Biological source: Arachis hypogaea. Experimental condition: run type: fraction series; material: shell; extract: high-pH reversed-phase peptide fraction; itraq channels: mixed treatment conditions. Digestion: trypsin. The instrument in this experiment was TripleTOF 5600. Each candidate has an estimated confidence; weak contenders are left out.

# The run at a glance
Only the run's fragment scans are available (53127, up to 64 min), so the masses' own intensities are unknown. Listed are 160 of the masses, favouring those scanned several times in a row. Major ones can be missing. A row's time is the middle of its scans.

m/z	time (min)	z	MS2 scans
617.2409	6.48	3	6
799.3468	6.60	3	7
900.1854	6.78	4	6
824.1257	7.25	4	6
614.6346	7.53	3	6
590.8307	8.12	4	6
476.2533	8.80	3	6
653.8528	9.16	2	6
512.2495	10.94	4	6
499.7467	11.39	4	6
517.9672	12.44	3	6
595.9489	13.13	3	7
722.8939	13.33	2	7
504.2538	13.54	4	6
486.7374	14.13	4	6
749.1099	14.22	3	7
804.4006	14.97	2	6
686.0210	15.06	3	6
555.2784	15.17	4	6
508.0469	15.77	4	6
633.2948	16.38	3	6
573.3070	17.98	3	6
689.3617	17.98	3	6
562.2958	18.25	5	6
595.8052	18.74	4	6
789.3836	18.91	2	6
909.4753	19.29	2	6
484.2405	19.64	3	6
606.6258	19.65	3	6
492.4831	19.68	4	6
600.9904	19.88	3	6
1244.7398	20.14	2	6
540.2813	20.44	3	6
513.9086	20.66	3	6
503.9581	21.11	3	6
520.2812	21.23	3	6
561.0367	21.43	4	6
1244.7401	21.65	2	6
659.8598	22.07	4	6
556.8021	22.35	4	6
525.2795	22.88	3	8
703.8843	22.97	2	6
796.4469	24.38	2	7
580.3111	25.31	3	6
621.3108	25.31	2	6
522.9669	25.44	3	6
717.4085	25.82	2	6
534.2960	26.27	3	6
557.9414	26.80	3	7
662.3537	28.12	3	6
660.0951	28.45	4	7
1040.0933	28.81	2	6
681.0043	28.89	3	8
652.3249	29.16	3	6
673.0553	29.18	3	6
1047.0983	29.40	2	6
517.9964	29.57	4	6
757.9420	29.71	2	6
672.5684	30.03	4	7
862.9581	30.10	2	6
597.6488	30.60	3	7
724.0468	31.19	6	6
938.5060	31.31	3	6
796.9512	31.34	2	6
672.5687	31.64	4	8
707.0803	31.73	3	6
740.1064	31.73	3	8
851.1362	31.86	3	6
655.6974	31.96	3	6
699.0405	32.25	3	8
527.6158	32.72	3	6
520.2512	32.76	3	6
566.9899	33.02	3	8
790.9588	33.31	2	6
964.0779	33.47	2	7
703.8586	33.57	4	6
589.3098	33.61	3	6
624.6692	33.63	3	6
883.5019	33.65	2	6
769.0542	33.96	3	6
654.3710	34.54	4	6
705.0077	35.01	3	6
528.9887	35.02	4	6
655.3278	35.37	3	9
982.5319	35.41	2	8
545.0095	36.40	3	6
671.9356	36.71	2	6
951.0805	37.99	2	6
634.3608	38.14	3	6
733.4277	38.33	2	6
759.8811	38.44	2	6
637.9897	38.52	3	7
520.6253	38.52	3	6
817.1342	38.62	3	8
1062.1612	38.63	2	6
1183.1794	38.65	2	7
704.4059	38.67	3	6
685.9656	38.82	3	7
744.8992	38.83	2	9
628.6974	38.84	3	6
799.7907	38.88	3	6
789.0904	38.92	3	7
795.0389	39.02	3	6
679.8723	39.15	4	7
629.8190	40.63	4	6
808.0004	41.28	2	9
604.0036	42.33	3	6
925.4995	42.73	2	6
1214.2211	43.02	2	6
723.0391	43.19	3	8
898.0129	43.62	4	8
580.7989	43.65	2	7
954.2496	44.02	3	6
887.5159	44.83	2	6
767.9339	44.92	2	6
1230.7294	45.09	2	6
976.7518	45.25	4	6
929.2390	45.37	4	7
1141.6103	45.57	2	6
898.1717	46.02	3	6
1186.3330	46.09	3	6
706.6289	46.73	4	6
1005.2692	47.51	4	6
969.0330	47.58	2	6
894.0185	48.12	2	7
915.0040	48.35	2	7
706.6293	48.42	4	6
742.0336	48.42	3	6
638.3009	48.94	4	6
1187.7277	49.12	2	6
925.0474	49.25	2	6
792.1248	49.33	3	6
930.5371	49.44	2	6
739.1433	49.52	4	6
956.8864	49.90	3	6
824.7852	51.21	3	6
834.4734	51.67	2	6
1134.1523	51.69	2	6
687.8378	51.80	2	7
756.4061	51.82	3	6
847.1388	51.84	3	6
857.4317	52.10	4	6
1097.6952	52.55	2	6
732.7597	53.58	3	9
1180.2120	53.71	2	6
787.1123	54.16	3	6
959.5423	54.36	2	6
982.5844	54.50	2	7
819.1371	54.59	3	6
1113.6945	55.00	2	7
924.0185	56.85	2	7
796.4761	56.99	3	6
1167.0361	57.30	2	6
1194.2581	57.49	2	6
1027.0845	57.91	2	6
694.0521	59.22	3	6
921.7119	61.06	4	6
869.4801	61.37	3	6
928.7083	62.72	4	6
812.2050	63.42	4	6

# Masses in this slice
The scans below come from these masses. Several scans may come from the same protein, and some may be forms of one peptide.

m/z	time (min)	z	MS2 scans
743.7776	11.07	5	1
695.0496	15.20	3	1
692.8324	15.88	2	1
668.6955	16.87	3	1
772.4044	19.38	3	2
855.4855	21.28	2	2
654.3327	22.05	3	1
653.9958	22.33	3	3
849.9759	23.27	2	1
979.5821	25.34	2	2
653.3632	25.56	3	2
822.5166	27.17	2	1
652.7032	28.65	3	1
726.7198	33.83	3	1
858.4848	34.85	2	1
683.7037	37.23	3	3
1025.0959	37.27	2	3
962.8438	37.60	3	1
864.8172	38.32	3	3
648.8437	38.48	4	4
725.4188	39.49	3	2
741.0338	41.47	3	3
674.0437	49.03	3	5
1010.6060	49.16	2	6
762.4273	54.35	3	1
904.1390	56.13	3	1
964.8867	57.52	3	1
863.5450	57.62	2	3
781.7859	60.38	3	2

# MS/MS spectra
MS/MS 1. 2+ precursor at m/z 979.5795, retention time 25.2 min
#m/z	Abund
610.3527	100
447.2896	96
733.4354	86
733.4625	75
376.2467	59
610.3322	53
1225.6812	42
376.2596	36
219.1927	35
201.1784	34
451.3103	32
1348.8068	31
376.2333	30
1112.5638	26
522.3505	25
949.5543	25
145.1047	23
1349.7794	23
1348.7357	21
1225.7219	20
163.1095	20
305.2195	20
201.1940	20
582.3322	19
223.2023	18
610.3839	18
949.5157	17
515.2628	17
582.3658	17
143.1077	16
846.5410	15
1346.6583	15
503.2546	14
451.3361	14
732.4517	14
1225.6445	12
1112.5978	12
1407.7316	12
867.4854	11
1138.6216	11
Possible peptides:
* (itraq8)-AAYPIEYIPNAK(itraq8) [0.99]
Peak identities: 376.2467 = b1, 447.2896 = b2, 451.3103 = y1, 503.2546 = internal YPIE, 522.3505 = y2, 582.3658 = a3, 610.3527 = b3, 733.4625 = y4, 846.5410 = y5, 949.5157 = b6, 1112.5978 = b7, 1138.6216 = y7, 1225.6812 = b8

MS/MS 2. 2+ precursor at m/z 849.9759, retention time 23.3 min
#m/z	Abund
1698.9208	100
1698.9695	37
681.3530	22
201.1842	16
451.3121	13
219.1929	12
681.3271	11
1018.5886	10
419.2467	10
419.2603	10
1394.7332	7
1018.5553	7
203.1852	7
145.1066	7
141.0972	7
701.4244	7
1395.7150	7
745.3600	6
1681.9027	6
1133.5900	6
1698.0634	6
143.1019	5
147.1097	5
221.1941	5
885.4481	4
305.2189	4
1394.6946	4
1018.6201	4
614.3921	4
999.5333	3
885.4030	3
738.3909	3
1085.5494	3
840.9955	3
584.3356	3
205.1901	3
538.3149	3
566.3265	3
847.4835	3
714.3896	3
Possible peptides:
* (itraq8)-NFN(deam)GFISYK(itraq8) [0.99]
Peak identities: 419.2603 = b1, 451.3121 = y1, 566.3265 = b2, 614.3921 = y2, 681.3530 = b3, 701.4244 = y3, 885.4481 = b5, 1018.5886 = y6, 1085.5494 = b7

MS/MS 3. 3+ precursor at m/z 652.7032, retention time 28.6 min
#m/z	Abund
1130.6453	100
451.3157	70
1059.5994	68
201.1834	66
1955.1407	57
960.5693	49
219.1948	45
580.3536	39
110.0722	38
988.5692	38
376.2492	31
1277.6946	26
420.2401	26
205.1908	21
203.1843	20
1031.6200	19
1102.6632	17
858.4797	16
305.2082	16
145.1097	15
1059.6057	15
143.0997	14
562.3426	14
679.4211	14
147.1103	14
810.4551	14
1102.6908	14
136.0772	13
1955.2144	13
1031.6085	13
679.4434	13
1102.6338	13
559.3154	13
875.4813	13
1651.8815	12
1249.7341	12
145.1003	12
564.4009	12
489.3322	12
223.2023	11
Possible peptides:
* (itraq8)-DRLEGLAAFVEK(itraq8) [0.99]
Peak identities: 305.2082 = tag ion, 420.2401 = b1, 451.3157 = y1, 559.3154 = b2-NH3, 562.3426 = y2-H2O, 580.3536 = y2, 679.4211 = y3, 875.4813 = b5, 960.5693 = a6, 988.5692 = b6, 1031.6085 = a7, 1059.6057 = b7, 1130.6453 = b8, 1277.6946 = b9

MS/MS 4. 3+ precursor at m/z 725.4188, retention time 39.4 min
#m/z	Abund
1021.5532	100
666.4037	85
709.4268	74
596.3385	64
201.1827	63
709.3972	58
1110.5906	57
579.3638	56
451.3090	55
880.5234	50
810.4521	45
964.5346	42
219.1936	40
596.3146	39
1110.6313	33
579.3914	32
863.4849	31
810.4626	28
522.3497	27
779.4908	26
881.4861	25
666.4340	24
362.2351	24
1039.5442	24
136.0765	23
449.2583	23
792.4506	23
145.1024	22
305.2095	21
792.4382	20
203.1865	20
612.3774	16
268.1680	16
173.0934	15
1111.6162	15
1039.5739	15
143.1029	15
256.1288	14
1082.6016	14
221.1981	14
Possible peptides:
* (itraq8)-GSFITATGALATLSGAK(itraq8) [0.99]
Peak identities: 305.2095 = tag ion, 362.2351 = b1, 449.2583 = b2, 451.3090 = y1, 522.3497 = y2, 579.3638 = y3, 596.3385 = b3, 666.4037 = y4, 709.4268 = b4, 779.4908 = y5, 792.4506 = b5-H2O, 810.4626 = b5, 863.4849 = b6-H2O, 880.5234 = y6, 881.4861 = b6, 964.5346 = b7-H2O, 1021.5532 = b8-H2O, 1039.5739 = b8, 1082.6016 = a9, 1110.5906 = b9

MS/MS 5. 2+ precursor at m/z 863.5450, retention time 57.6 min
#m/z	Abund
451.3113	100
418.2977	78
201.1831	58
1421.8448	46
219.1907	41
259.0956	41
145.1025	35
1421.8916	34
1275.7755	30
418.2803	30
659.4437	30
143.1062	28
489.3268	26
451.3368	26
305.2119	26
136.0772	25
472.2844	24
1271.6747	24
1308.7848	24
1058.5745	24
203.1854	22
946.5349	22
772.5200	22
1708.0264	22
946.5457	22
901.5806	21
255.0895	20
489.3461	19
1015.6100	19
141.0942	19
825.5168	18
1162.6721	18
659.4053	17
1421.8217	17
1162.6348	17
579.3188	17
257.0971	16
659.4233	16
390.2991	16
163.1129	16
Possible peptides:
* (itraq8)-LAGLLENFIK(itraq8) [0.99]
Peak identities: 305.2119 = tag ion, 390.2991 = a1, 418.2977 = b1, 451.3113 = y1, 489.3268 = b2, 659.4437 = b4, 772.5200 = b5, 825.5168 = y4, 901.5806 = b6, 1015.6100 = b7, 1162.6721 = b8, 1275.7755 = b9, 1308.7848 = y9

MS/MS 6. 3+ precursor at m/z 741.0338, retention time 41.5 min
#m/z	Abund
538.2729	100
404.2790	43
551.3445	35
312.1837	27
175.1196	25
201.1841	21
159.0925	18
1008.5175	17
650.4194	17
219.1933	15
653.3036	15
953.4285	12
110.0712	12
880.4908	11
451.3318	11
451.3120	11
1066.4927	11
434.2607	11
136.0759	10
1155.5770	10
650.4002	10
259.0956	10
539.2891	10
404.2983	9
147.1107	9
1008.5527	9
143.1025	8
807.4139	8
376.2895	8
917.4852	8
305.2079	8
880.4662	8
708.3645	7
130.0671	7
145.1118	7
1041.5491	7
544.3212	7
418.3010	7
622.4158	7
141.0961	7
Possible peptides:
* (itraq8)-VFVN(deam)DQFLNWDPEHR [0.95]
Peak identities: 110.0712 = imm(H), 159.0925 = imm(W), 175.1196 = y1, 312.1837 = y2, 376.2895 = a1, 404.2790 = b1, 538.2729 = y4, 551.3445 = b2, 622.4158 = a3, 650.4194 = b3, 653.3036 = y5, 880.4662 = b5, 953.4285 = y7, 1008.5175 = b6, 1066.4927 = y8, 1155.5770 = b7

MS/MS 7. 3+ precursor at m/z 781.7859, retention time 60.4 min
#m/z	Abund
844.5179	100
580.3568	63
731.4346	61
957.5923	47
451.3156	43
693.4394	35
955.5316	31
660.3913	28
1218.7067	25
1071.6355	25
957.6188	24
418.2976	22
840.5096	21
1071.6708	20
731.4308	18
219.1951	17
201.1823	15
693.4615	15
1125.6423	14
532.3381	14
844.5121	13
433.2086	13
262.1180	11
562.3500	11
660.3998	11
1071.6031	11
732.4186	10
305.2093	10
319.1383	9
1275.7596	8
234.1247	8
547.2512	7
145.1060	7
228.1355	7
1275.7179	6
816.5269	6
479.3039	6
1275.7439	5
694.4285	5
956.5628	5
Possible peptides:
* (itraq8)-LNQALINFGLDFLEK(itraq8) [0.99]
Peak identities: 228.1355 = internal IN, 234.1247 = internal NF-CO, 262.1180 = internal NF, 305.2093 = tag ion, 319.1383 = internal NFG, 418.2976 = b1, 433.2086 = internal FGLD, 451.3156 = y1, 532.3381 = b2, 562.3500 = y2-H2O, 580.3568 = y2, 660.3998 = b3, 693.4394 = y3, 731.4346 = b4, 840.5096 = y4, 844.5179 = b5, 955.5316 = y5, 957.5923 = b6, 1071.6355 = b7, 1125.6423 = y7, 1218.7067 = b8, 1275.7439 = b9

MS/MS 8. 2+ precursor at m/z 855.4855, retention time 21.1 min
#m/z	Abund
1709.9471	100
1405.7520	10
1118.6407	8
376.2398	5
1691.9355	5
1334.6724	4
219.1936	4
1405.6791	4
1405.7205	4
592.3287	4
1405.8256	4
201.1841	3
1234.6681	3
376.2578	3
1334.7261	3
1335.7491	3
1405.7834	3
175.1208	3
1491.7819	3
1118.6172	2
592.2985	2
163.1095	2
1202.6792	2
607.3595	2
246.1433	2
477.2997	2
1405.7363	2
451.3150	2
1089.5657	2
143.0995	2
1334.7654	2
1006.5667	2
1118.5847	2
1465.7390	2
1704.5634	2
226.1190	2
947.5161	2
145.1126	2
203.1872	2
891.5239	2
Possible peptides:
* (itraq8)-ATDLNQGVVYGLR [0.90]
Peak identities: 175.1208 = y1, 376.2578 = b1, 477.2997 = b2, 592.3287 = b3, 607.3595 = y5, 947.5161 = b6, 1118.6407 = y10, 1202.6792 = b9, 1334.7261 = y12, 1405.7205 = b11-NH3

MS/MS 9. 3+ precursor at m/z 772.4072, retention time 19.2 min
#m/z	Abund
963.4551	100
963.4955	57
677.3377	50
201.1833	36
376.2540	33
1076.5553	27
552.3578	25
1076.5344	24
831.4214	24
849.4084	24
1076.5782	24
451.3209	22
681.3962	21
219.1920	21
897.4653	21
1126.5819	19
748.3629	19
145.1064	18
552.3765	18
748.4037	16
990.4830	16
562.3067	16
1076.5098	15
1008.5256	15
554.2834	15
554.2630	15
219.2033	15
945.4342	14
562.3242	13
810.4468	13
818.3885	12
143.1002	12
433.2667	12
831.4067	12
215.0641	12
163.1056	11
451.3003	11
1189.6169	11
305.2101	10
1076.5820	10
Possible peptides:
* (itraq8)-AGEDATNIITQSEETK(itraq8) [0.99]
Peak identities: 305.2101 = tag ion, 376.2540 = b1, 433.2667 = b2, 451.3209 = y1, 552.3578 = y2, 562.3067 = b3, 677.3377 = b4, 681.3962 = y3, 748.3629 = b5, 810.4468 = y4, 831.4214 = b6-H2O, 849.4084 = b6, 897.4653 = y5, 945.4342 = b7-H2O, 963.4551 = b7, 1008.5256 = y6-NH3, 1076.5553 = b8, 1126.5819 = y7, 1189.6169 = b9

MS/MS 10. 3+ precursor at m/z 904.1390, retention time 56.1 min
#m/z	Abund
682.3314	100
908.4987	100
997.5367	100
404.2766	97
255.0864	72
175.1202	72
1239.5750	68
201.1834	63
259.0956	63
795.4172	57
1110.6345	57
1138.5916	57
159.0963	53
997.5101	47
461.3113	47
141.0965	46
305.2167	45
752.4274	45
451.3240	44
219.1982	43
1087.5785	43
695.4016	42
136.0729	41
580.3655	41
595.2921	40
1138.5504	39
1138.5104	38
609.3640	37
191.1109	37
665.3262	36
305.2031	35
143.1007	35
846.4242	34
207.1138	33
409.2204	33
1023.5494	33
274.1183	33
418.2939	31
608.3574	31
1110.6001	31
Possible peptides:
* (itraq8)-VGFSGSTGLFSQTNDILSWSFR [0.99]
Peak identities: 175.1202 = y1, 274.1183 = internal SW, 404.2766 = b1, 409.2204 = y3, 461.3113 = b2, 580.3655 = a3, 595.2921 = y4, 682.3314 = y5, 695.4016 = b4, 752.4274 = b5, 795.4172 = y6, 908.4987 = y7, 997.5367 = b8, 1110.6001 = b9

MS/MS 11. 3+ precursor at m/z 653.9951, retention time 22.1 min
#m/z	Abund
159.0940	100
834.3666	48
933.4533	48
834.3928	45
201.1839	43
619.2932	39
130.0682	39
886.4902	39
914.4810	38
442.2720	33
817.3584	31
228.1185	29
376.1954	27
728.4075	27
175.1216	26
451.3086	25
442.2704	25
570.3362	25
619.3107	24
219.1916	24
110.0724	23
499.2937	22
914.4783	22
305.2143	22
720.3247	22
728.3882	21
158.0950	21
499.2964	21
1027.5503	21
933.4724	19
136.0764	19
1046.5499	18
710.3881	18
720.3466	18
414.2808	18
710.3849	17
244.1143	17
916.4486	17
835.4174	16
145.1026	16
Possible peptides:
* (itraq8)-HGATGWLVNTGWSGGR [0.99]
Peak identities: 110.0724 = imm(H), 158.0950 = y1-NH3, 159.0940 = imm(W), 175.1216 = y1, 305.2143 = tag ion, 376.1954 = y4, 414.2808 = a1, 442.2720 = b1, 499.2937 = b2, 570.3362 = b3, 619.2932 = y6, 710.3881 = b5-H2O, 720.3466 = y7, 728.4075 = b5, 817.3584 = y8-NH3, 834.3928 = y8, 886.4902 = a6, 914.4783 = b6, 933.4533 = y9, 1027.5503 = b7, 1046.5499 = y10

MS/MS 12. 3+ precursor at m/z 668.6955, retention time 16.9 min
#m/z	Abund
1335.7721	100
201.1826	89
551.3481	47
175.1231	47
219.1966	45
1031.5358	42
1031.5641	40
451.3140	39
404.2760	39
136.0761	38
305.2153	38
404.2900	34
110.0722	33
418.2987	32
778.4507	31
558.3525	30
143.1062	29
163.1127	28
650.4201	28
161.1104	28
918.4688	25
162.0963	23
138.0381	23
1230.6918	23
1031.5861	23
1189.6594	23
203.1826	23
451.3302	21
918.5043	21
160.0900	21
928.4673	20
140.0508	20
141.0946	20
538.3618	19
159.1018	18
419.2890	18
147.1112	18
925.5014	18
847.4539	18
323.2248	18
Possible peptides:
* (itraq8)-VFVQVNTSGETSK(itraq8) [0.90]
Peak identities: 305.2153 = tag ion, 404.2760 = b1, 451.3140 = y1, 551.3481 = b2, 650.4201 = b3

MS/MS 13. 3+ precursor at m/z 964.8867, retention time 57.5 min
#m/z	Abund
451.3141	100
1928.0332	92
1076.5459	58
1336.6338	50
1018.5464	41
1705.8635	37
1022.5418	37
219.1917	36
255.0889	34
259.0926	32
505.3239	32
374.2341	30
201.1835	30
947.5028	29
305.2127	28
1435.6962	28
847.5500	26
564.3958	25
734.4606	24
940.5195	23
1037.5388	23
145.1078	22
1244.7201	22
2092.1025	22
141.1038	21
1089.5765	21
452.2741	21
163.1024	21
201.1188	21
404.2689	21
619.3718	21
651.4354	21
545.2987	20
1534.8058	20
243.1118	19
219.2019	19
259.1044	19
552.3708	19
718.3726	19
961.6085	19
Possible peptides:
* (itraq8)-VFNQFTEQFSVNQLAALVTK(itraq8) [0.60]
Peak identities: 305.2127 = tag ion, 451.3141 = y1, 552.3708 = y2, 651.4354 = y3, 940.5195 = b5

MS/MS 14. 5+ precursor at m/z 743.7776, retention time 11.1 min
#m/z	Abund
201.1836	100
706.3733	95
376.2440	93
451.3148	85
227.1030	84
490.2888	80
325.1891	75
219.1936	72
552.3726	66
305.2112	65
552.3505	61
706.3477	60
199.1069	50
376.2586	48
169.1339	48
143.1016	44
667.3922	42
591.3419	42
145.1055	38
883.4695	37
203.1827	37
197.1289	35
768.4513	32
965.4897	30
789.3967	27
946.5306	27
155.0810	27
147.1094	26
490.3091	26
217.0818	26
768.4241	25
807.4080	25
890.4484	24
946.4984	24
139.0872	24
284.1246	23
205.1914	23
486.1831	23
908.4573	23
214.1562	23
Possible peptides:
* (itraq8)-ANTDTTGPENGSPETGEK(itraq8)PVQIDTDTK(itraq8) [0.90]
Peak identities: 155.0810 = internal GP, 169.1339 = internal PV-CO, 197.1289 = internal PV, 199.1069 = internal PE-CO, 217.0818 = internal TD, 227.1030 = internal PE, 284.1246 = internal GPE, 305.2112 = tag ion, 325.1891 = y3-H2O++, 376.2440 = b1, 451.3148 = y1, 490.2888 = b2, 552.3726 = y2, 591.3419 = b3, 667.3922 = y3, 706.3733 = b4, 768.4513 = y4, 789.3967 = b5-H2O, 807.4080 = b5, 883.4695 = y5, 890.4484 = b6-H2O, 908.4573 = b6, 965.4897 = b7

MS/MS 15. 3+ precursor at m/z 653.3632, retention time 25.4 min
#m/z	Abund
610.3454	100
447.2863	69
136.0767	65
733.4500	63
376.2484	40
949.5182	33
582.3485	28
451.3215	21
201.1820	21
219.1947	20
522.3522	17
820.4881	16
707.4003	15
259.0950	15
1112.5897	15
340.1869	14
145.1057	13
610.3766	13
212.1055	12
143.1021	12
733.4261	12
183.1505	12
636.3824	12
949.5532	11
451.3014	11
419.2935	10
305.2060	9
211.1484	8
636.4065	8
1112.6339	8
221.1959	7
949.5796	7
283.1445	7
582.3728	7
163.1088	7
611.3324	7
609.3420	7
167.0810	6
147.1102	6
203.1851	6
Same neutral mass as scan 1, in a different charge state and at about the same time. Recurring here: that scan's b1, b2, b3, b6, b7, y1, y2 and y4.
Possible peptides:
* (itraq8)-AAYPIEYIPNAK(itraq8) [0.99]
Peak identities: 136.0767 = imm(Y), 340.1869 = internal PIE, 376.2484 = b1, 419.2935 = a2, 447.2863 = b2, 451.3215 = y1, 522.3522 = y2, 582.3485 = a3, 610.3454 = b3, 636.4065 = y3, 707.4003 = b4, 733.4500 = y4, 820.4881 = b5, 949.5182 = b6, 1112.5897 = b7

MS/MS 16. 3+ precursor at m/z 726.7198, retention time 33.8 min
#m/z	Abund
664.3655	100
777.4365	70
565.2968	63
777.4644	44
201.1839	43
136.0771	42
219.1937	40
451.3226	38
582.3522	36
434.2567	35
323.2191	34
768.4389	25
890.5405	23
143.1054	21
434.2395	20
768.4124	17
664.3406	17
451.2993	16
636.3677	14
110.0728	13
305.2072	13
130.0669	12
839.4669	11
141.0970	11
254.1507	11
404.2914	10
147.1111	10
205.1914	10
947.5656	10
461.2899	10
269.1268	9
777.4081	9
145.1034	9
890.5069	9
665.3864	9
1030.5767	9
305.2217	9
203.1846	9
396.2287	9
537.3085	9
Possible peptides:
* (itraq8)-EMVILGTQYAGEMK(itraq8) [0.99]
Peak identities: 136.0771 = imm(Y), 434.2567 = b1, 451.3226 = y1, 537.3085 = a2, 565.2968 = b2, 582.3522 = y2, 636.3677 = a3, 664.3655 = b3, 768.4124 = y4, 777.4365 = b4, 839.4669 = y5, 890.5405 = b5, 947.5656 = b6, 1030.5767 = b7-H2O

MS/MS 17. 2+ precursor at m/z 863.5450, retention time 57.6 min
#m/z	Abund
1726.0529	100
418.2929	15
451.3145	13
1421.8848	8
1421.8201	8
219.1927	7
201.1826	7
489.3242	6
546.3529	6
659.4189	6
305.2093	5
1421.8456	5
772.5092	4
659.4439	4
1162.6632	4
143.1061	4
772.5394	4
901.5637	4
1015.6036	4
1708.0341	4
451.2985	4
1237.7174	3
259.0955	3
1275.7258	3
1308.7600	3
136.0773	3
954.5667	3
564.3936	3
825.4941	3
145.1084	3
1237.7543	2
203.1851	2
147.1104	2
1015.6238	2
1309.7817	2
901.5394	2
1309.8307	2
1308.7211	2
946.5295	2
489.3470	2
The same precursor as scan 5 and at about the same time. Recurring here: scan 5's b2, b4, b5, b6, b7, b8, y1 and y9.
Possible peptides:
* (itraq8)-LAGLLENFIK(itraq8) [0.99]
Peak identities: 305.2093 = tag ion, 418.2929 = b1, 451.3145 = y1, 489.3242 = b2, 546.3529 = b3, 564.3936 = y2, 659.4439 = b4, 772.5092 = b5, 825.4941 = y4, 901.5637 = b6, 954.5667 = y5, 1015.6036 = b7, 1162.6632 = b8, 1237.7543 = y8, 1275.7258 = b9, 1308.7600 = y9, 1726.0529 = precursor

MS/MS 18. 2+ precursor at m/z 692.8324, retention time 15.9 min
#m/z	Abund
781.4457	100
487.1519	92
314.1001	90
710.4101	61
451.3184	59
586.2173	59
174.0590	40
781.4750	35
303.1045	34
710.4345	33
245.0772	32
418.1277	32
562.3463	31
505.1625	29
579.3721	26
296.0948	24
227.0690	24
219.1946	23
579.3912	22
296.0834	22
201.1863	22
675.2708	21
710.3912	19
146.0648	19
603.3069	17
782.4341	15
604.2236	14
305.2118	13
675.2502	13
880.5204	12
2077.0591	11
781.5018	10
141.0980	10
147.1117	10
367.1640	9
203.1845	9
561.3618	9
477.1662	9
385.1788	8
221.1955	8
Possible peptides:
* (ac)-MEDSVAMQK(itraq8) [0.99]
Peak identities: 146.0648 = a1, 174.0590 = b1, 245.0772 = internal ED, 303.1045 = b2, 305.2118 = tag ion, 418.1277 = b3, 451.3184 = y1, 477.1662 = a4, 487.1519 = b4-H2O, 505.1625 = b4, 561.3618 = y2-H2O, 562.3463 = y2-NH3, 579.3721 = y2, 586.2173 = b5-H2O, 604.2236 = b5, 675.2708 = b6, 710.4101 = y3, 781.4457 = y4, 880.5204 = y5

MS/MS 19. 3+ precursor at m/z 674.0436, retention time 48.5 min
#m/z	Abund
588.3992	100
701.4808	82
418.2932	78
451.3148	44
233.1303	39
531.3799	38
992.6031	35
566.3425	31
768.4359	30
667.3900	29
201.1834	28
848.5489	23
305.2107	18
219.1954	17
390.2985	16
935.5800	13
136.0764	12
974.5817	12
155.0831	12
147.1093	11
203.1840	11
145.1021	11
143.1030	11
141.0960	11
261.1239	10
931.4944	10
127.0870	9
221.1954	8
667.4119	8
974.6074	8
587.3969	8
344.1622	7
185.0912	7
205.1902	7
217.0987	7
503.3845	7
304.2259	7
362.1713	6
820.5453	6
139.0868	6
Possible peptides:
* (itraq8)-LLGLFSGPYTTDK(itraq8) [0.99]
Peak identities: 136.0764 = imm(Y), 261.1239 = internal PY, 305.2107 = tag ion, 362.1713 = internal PYT, 390.2985 = a1, 418.2932 = b1, 451.3148 = y1, 503.3845 = a2, 531.3799 = b2, 566.3425 = y2, 588.3992 = b3, 667.3900 = y3, 701.4808 = b4, 768.4359 = y4, 848.5489 = b5, 931.4944 = y5, 935.5800 = b6, 992.6031 = b7

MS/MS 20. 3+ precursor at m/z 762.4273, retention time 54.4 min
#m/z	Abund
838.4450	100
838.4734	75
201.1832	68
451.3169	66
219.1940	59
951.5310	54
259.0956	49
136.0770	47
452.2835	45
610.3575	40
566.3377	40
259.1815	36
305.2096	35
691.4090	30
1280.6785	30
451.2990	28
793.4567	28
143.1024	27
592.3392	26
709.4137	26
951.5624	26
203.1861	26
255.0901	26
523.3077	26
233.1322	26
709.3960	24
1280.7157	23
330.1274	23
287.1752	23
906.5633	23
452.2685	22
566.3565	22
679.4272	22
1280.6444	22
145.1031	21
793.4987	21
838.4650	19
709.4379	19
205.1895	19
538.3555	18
Possible peptides:
* (itraq8)-FASVELVDDVINLDK(itraq8) [0.99]
Peak identities: 305.2096 = tag ion, 330.1274 = internal VDD, 451.3169 = y1, 452.2835 = b1, 566.3377 = y2, 592.3392 = b3-H2O, 610.3575 = b3, 679.4272 = y3, 691.4090 = b4-H2O, 709.4137 = b4, 793.4567 = y4, 838.4650 = b5, 838.4734 = y12++, 906.5633 = y5, 951.5310 = b6, 1280.6785 = b9

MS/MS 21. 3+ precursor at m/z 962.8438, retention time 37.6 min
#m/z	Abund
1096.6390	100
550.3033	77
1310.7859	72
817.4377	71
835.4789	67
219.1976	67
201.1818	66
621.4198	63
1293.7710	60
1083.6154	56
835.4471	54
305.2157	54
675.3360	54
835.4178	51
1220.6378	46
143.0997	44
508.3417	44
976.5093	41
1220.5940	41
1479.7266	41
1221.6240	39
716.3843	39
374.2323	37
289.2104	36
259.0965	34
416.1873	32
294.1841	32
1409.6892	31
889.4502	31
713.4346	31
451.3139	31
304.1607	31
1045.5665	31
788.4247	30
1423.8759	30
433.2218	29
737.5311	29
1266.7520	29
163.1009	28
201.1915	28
Possible peptides:
* (itraq8)-SSAPSTPITSSSATSPFSTILEEER [0.90]
Peak identities: 304.1607 = y2, 550.3033 = b3, 675.3360 = y5, 716.3843 = b5-H2O, 788.4247 = y6, 817.4377 = b6-H2O, 835.4471 = b6, 889.4502 = y7, 976.5093 = y8, 1045.5665 = b8, 1220.5940 = y10, 1479.7266 = y13

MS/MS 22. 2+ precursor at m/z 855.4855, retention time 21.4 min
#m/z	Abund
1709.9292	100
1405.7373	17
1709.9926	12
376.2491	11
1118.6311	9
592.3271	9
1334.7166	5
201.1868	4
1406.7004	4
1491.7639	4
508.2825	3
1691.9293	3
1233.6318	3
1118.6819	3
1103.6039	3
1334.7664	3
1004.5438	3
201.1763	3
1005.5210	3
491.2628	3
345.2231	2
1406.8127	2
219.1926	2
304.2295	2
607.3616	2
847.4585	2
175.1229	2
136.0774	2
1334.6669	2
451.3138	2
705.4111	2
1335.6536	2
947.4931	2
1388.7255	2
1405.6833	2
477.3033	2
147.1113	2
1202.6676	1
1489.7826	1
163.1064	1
Same precursor as scan 8 and at about the same time. Shared peaks include that scan's b1, b2, b3, b9, y5, y10 and y12.
Possible peptides:
* (itraq8)-ATDLNQGVVYGLR [0.99]
Peak identities: 136.0774 = imm(Y), 345.2231 = y3, 376.2491 = b1, 477.3033 = b2, 491.2628 = y4-NH3, 508.2825 = y4, 592.3271 = b3, 607.3616 = y5, 705.4111 = b4, 947.4931 = b6, 1004.5438 = b7, 1103.6039 = b8, 1118.6311 = y10, 1202.6676 = b9, 1334.7166 = y12, 1405.7373 = b11-NH3

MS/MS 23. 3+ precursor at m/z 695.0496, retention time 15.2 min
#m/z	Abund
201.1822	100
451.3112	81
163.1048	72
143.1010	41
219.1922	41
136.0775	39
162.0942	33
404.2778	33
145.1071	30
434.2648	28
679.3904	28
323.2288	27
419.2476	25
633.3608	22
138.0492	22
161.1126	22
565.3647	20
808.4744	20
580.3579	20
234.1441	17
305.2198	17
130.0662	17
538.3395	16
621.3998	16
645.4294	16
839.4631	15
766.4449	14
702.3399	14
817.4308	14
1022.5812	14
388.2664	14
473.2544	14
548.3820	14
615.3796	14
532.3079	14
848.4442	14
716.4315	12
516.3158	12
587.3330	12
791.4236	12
Possible peptides: none found

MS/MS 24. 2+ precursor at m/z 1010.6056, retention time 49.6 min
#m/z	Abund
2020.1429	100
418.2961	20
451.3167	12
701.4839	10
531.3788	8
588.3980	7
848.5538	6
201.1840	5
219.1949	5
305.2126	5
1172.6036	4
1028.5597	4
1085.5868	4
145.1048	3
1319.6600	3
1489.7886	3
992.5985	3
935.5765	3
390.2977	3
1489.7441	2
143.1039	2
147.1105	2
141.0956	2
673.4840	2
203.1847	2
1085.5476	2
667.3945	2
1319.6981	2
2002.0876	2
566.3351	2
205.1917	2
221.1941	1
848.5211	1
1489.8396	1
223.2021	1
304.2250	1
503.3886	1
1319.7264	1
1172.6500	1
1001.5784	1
Same neutral mass as scan 19, in a different charge state. The peaks in common include scan 19's b3, b4, b5, b6, b7, y1, y2 and y3.
Possible peptides:
* (itraq8)-LLGLFSGPYTTDK(itraq8) [0.99]
Peak identities: 305.2126 = tag ion, 390.2977 = a1, 418.2961 = b1, 451.3167 = y1, 503.3886 = a2, 531.3788 = b2, 566.3351 = y2, 588.3980 = b3, 667.3945 = y3, 701.4839 = b4, 848.5538 = b5, 935.5765 = b6, 992.5985 = b7, 1001.5784 = precursor-H2O++, 1028.5597 = y6, 1085.5868 = y7, 1172.6036 = y8, 1319.6600 = y9, 1489.7886 = y11, 2020.1429 = precursor

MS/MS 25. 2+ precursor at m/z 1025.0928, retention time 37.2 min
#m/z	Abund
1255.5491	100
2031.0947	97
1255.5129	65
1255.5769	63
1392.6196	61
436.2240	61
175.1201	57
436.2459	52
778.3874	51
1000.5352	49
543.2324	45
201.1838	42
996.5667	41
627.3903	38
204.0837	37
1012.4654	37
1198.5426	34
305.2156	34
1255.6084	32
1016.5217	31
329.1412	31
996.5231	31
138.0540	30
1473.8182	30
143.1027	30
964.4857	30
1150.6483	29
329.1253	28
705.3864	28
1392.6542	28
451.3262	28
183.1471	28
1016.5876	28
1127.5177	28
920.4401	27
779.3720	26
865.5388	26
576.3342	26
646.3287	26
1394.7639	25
Possible peptides:
* (itraq8)-RDEFEQLSLPILER [0.90]
Peak identities: 175.1201 = y1, 305.2156 = tag ion, 576.3342 = b2, 627.3903 = y5, 646.3287 = b8-H2O++, 705.3864 = b3, 964.4857 = b5-NH3, 1473.8182 = y12

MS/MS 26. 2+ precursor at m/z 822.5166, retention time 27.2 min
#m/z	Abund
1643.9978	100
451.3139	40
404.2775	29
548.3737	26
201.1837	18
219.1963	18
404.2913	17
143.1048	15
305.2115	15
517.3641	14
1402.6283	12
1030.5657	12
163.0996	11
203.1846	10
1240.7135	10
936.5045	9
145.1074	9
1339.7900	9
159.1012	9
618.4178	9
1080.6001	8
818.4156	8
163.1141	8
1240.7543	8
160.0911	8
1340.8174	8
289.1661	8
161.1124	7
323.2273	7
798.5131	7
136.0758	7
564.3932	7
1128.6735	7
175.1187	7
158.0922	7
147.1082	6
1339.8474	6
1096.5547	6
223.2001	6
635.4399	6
Possible peptides:
* (itraq8)-VITVEYAIK(itraq8) [0.99]
Peak identities: 136.0758 = imm(Y), 305.2115 = tag ion, 404.2775 = b1, 451.3139 = y1, 517.3641 = b2, 564.3932 = y2, 618.4178 = b3, 635.4399 = y3, 798.5131 = y4, 1240.7543 = y8

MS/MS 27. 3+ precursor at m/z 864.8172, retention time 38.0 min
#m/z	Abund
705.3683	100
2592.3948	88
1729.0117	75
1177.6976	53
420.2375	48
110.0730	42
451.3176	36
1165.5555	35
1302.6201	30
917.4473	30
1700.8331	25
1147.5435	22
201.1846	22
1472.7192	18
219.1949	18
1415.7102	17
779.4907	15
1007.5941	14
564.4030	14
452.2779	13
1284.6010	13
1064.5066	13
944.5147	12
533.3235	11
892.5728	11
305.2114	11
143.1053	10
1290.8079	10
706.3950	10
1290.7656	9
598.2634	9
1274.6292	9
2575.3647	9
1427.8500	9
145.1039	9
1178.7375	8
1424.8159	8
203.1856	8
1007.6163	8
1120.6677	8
Possible peptides:
* (itraq8)-DIGDPDFTHIGIDINTLK(itraq8) [0.99]
Peak identities: 110.0730 = imm(H), 305.2114 = tag ion, 420.2375 = b1, 451.3176 = y1, 533.3235 = b2, 564.4030 = y2, 598.2634 = internal PDFTH, 705.3683 = b4, 779.4907 = y4, 892.5728 = y5, 917.4473 = b6, 944.5147 = y14++, 1007.5941 = y6, 1064.5066 = b7, 1120.6677 = y7, 1147.5435 = b8-H2O, 1165.5555 = b8, 1177.6976 = y8, 1274.6292 = a9, 1284.6010 = b9-H2O, 1290.8079 = y9, 1302.6201 = b9, 1415.7102 = b10, 1427.8500 = y10, 1472.7192 = b11, 1700.8331 = b13, 2592.3948 = precursor

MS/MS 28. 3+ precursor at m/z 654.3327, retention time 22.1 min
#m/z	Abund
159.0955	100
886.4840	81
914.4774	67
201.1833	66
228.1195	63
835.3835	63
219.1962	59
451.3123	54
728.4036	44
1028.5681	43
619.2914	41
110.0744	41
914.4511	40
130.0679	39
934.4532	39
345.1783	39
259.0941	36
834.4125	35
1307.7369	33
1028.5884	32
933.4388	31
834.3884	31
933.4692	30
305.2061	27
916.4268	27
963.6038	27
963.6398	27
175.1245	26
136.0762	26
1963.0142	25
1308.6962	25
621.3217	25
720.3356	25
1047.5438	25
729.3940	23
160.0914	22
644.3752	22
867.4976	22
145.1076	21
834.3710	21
Possible peptides:
* (itraq8)-HGATGWLVNTGWSGGR at M+1 [0.55]
Peak identities: 619.2914 = y6, 720.3356 = y7, 728.4036 = b5, 834.3884 = y8, 886.4840 = a6, 914.4774 = b6, 916.4268 = y9-NH3, 933.4388 = y9

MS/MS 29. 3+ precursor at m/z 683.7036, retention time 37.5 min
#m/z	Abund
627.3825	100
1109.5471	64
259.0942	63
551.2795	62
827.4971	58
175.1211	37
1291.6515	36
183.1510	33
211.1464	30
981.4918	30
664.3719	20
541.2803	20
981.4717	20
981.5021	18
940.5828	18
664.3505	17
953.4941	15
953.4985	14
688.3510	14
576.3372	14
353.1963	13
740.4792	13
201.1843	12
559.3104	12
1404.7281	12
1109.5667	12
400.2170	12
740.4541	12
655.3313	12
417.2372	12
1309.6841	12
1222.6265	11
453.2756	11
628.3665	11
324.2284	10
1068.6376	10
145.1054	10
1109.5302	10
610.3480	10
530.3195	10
The same neutral mass as scan 25, in a different charge state and at about the same time. Shared peaks include scan 25's b2, y1 and y5.
Possible peptides:
* (itraq8)-RDEFEQLSLPILER [0.99]
Peak identities: 175.1211 = y1, 324.2284 = internal LPI, 353.1963 = b3++, 400.2170 = y3-NH3, 530.3195 = y4, 559.3104 = b2-NH3, 576.3372 = b2, 610.3480 = y5-NH3, 627.3825 = y5, 655.3313 = b8++, 664.3719 = y11-NH3++, 688.3510 = b3-NH3, 740.4541 = y6, 827.4971 = y7, 940.5828 = y8, 953.4985 = a5, 981.4918 = b5, 1068.6376 = y9, 1109.5471 = b6, 1222.6265 = b7, 1291.6515 = b8-H2O, 1309.6841 = b8, 1404.7281 = b9-H2O

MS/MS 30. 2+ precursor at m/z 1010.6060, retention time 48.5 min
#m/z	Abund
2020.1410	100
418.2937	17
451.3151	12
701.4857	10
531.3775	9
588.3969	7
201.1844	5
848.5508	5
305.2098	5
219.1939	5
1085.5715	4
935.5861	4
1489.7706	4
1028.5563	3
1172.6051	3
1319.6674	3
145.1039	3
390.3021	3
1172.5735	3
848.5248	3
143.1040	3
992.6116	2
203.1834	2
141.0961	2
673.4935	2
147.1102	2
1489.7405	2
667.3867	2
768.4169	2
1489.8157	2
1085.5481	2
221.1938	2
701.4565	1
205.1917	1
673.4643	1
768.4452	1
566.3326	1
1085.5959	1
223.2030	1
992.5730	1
The same precursor as scan 24. The peaks in common include scan 24's y1, y2, y3, y6, y7, y8, y9 and y11.
Possible peptides:
* (itraq8)-LLGLFSGPYTTDK(itraq8) [0.99]
Peak identities: 305.2098 = tag ion, 390.3021 = a1, 418.2937 = b1, 451.3151 = y1, 531.3775 = b2, 566.3326 = y2, 588.3969 = b3, 667.3867 = y3, 701.4857 = b4, 768.4452 = y4, 848.5508 = b5, 935.5861 = b6, 992.6116 = b7, 1028.5563 = y6, 1085.5715 = y7, 1172.6051 = y8, 1319.6674 = y9, 1489.7706 = y11, 2020.1410 = precursor

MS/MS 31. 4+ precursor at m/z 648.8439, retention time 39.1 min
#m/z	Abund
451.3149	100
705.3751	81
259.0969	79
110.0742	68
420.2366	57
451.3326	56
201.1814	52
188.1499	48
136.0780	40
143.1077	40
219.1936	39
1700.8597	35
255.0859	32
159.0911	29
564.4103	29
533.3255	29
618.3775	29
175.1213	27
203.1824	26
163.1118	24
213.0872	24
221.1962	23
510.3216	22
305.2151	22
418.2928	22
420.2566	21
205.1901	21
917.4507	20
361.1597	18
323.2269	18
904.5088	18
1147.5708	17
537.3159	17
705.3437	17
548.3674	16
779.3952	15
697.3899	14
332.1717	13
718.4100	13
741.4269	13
The same neutral mass as scan 27, in a different charge state. Shared peaks include that scan's b1, b2, b4, b6, b13, y1 and y2.
Possible peptides:
* (itraq8)-DIGDPDFTHIGIDINTLK(itraq8) [0.90]
Peak identities: 110.0742 = imm(H), 305.2151 = tag ion, 420.2366 = b1, 451.3149 = y1, 533.3255 = b2, 564.4103 = y2, 705.3751 = b4, 917.4507 = b6, 1147.5708 = b8-H2O, 1700.8597 = b13

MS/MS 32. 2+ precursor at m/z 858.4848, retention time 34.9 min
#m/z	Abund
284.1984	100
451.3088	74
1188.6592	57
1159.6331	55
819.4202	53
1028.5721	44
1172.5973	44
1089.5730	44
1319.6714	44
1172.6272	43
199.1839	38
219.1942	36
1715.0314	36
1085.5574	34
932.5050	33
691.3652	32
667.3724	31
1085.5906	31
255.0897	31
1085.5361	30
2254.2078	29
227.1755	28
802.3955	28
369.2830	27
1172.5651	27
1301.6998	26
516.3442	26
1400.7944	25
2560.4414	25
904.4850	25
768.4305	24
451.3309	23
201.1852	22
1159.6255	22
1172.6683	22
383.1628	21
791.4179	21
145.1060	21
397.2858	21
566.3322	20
Against scan 24, this peptide measures about 304.24 Da lighter. Recurring here: scan 24's y6, y7, y8 and y9.
Possible peptides:
* LLGLFSGPYTTDK(itraq8) [0.99]
Peak identities: 199.1839 = a2, 227.1755 = b2, 284.1984 = b3, 397.2858 = b4, 768.4305 = y4, 1028.5721 = y6, 1085.5906 = y7, 1172.5973 = y8, 1319.6714 = y9

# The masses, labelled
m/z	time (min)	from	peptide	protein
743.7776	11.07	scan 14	(itraq8)-ANTDTTGPENGSPETGEK(itraq8)PVQIDTDTK(itraq8)	Uncharacterized protein (A0A445BQ62)
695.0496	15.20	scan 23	no label	-
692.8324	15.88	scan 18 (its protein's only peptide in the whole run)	(ac)-MEDSVAMQK(itraq8)	type I protein arginine methyltransferase (A0A445DIK1) (rests on one peptide)
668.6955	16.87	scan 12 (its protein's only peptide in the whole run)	(itraq8)-VFVQVNTSGETSK(itraq8)	Pyridoxal phosphate homeostasis protein (A0A445DJX5) (rests on one peptide)
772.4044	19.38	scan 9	(itraq8)-AGEDATNIITQSEETK(itraq8)	serine--tRNA ligase (A0A444YSC0)
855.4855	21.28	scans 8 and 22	(itraq8)-ATDLNQGVVYGLR	SQD1
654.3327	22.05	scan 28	(itraq8)-HGATGWLVNTGWSGGR at M+1 (uncertain)	phosphoenolpyruvate carboxykinase (ATP) (A0A445BU86), if the peptide is right
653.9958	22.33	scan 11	(itraq8)-HGATGWLVNTGWSGGR	phosphoenolpyruvate carboxykinase (ATP) (A0A445BU86)
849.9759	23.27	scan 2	(itraq8)-NFN(deam)GFISYK(itraq8)	phosphoenolpyruvate carboxykinase (ATP) (A0A445BU86)
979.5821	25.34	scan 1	(itraq8)-AAYPIEYIPNAK(itraq8)	phosphoenolpyruvate carboxykinase (ATP) (A0A445BU86)
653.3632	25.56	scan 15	(itraq8)-AAYPIEYIPNAK(itraq8)	phosphoenolpyruvate carboxykinase (ATP) (A0A445BU86)
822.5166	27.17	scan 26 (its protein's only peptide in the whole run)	(itraq8)-VITVEYAIK(itraq8)	RRM domain-containing protein (A0A445E5Y0) (rests on one peptide)
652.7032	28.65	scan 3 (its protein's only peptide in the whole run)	(itraq8)-DRLEGLAAFVEK(itraq8)	Methylglutaconyl-CoA hydratase (A0A444WUL5) (rests on one peptide)
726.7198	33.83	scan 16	(itraq8)-EMVILGTQYAGEMK(itraq8)	phosphoenolpyruvate carboxykinase (ATP) (A0A445BU86)
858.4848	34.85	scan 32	LLGLFSGPYTTDK(itraq8)	Legume lectin domain-containing protein (A0A445CGB9)
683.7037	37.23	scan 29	(itraq8)-RDEFEQLSLPILER	Uncharacterized protein (A0A445BQ62)
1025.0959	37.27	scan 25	(itraq8)-RDEFEQLSLPILER	Uncharacterized protein (A0A445BQ62)
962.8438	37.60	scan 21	(itraq8)-SSAPSTPITSSSATSPFSTILEEER	phosphoenolpyruvate carboxykinase (ATP) (A0A445BU86)
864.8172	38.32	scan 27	(itraq8)-DIGDPDFTHIGIDINTLK(itraq8)	Legume lectin domain-containing protein (A0A445CGB9)
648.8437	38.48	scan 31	(itraq8)-DIGDPDFTHIGIDINTLK(itraq8)	Legume lectin domain-containing protein (A0A445CGB9)
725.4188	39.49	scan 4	(itraq8)-GSFITATGALATLSGAK(itraq8)	phosphoenolpyruvate carboxykinase (ATP) (A0A445BU86)
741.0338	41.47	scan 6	(itraq8)-VFVN(deam)DQFLNWDPEHR	phosphoenolpyruvate carboxykinase (ATP) (A0A445BU86)
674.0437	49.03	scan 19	(itraq8)-LLGLFSGPYTTDK(itraq8)	Legume lectin domain-containing protein (A0A445CGB9)
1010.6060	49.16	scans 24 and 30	(itraq8)-LLGLFSGPYTTDK(itraq8)	Legume lectin domain-containing protein (A0A445CGB9)
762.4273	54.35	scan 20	(itraq8)-FASVELVDDVINLDK(itraq8)	serine--tRNA ligase (A0A444YSC0)
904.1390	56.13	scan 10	(itraq8)-VGFSGSTGLFSQTNDILSWSFR	Legume lectin domain-containing protein (A0A445CGB9)
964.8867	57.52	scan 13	(itraq8)-VFNQFTEQFSVNQLAALVTK(itraq8) (uncertain)	SQD1, if the peptide is right
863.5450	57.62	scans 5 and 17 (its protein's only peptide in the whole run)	(itraq8)-LAGLLENFIK(itraq8)	Methionyl-tRNA formyltransferase (A0A444YZ54) (rests on one peptide)
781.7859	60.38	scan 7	(itraq8)-LNQALINFGLDFLEK(itraq8)	serine--tRNA ligase (A0A444YSC0)

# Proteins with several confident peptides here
- Scans 1, 2, 4, 6, 11, 15, 16 and 21: 7 peptides of phosphoenolpyruvate carboxykinase (ATP) (Ahy_A08g038631, A0A445BU86). These scans cover residues 63-87, 182-198, 251-265, 332-345, 488-499, 585-600 and 677-685 of its 703 residues. Scan 28 may belong here too.
- Scans 7, 9 and 20: 3 peptides of serine--tRNA ligase (Ahy_B06g084586, A0A444YSC0). These scans cover residues 26-40, 69-84 and 176-190 of its 447 residues.
- Scans 10, 19, 24, 27, 30, 31 and 32: 3 peptides of Legume lectin domain-containing protein (Ahy_A07g036504, A0A445CGB9). These scans cover residues 109-121, 134-151 and 209-230 of its 239 residues.
- Scans 14, 25 and 29: 2 peptides of Uncharacterized protein (Ahy_A09g046565, A0A445BQ62). These scans cover residues 300-313 and 548-574 of its 843 residues.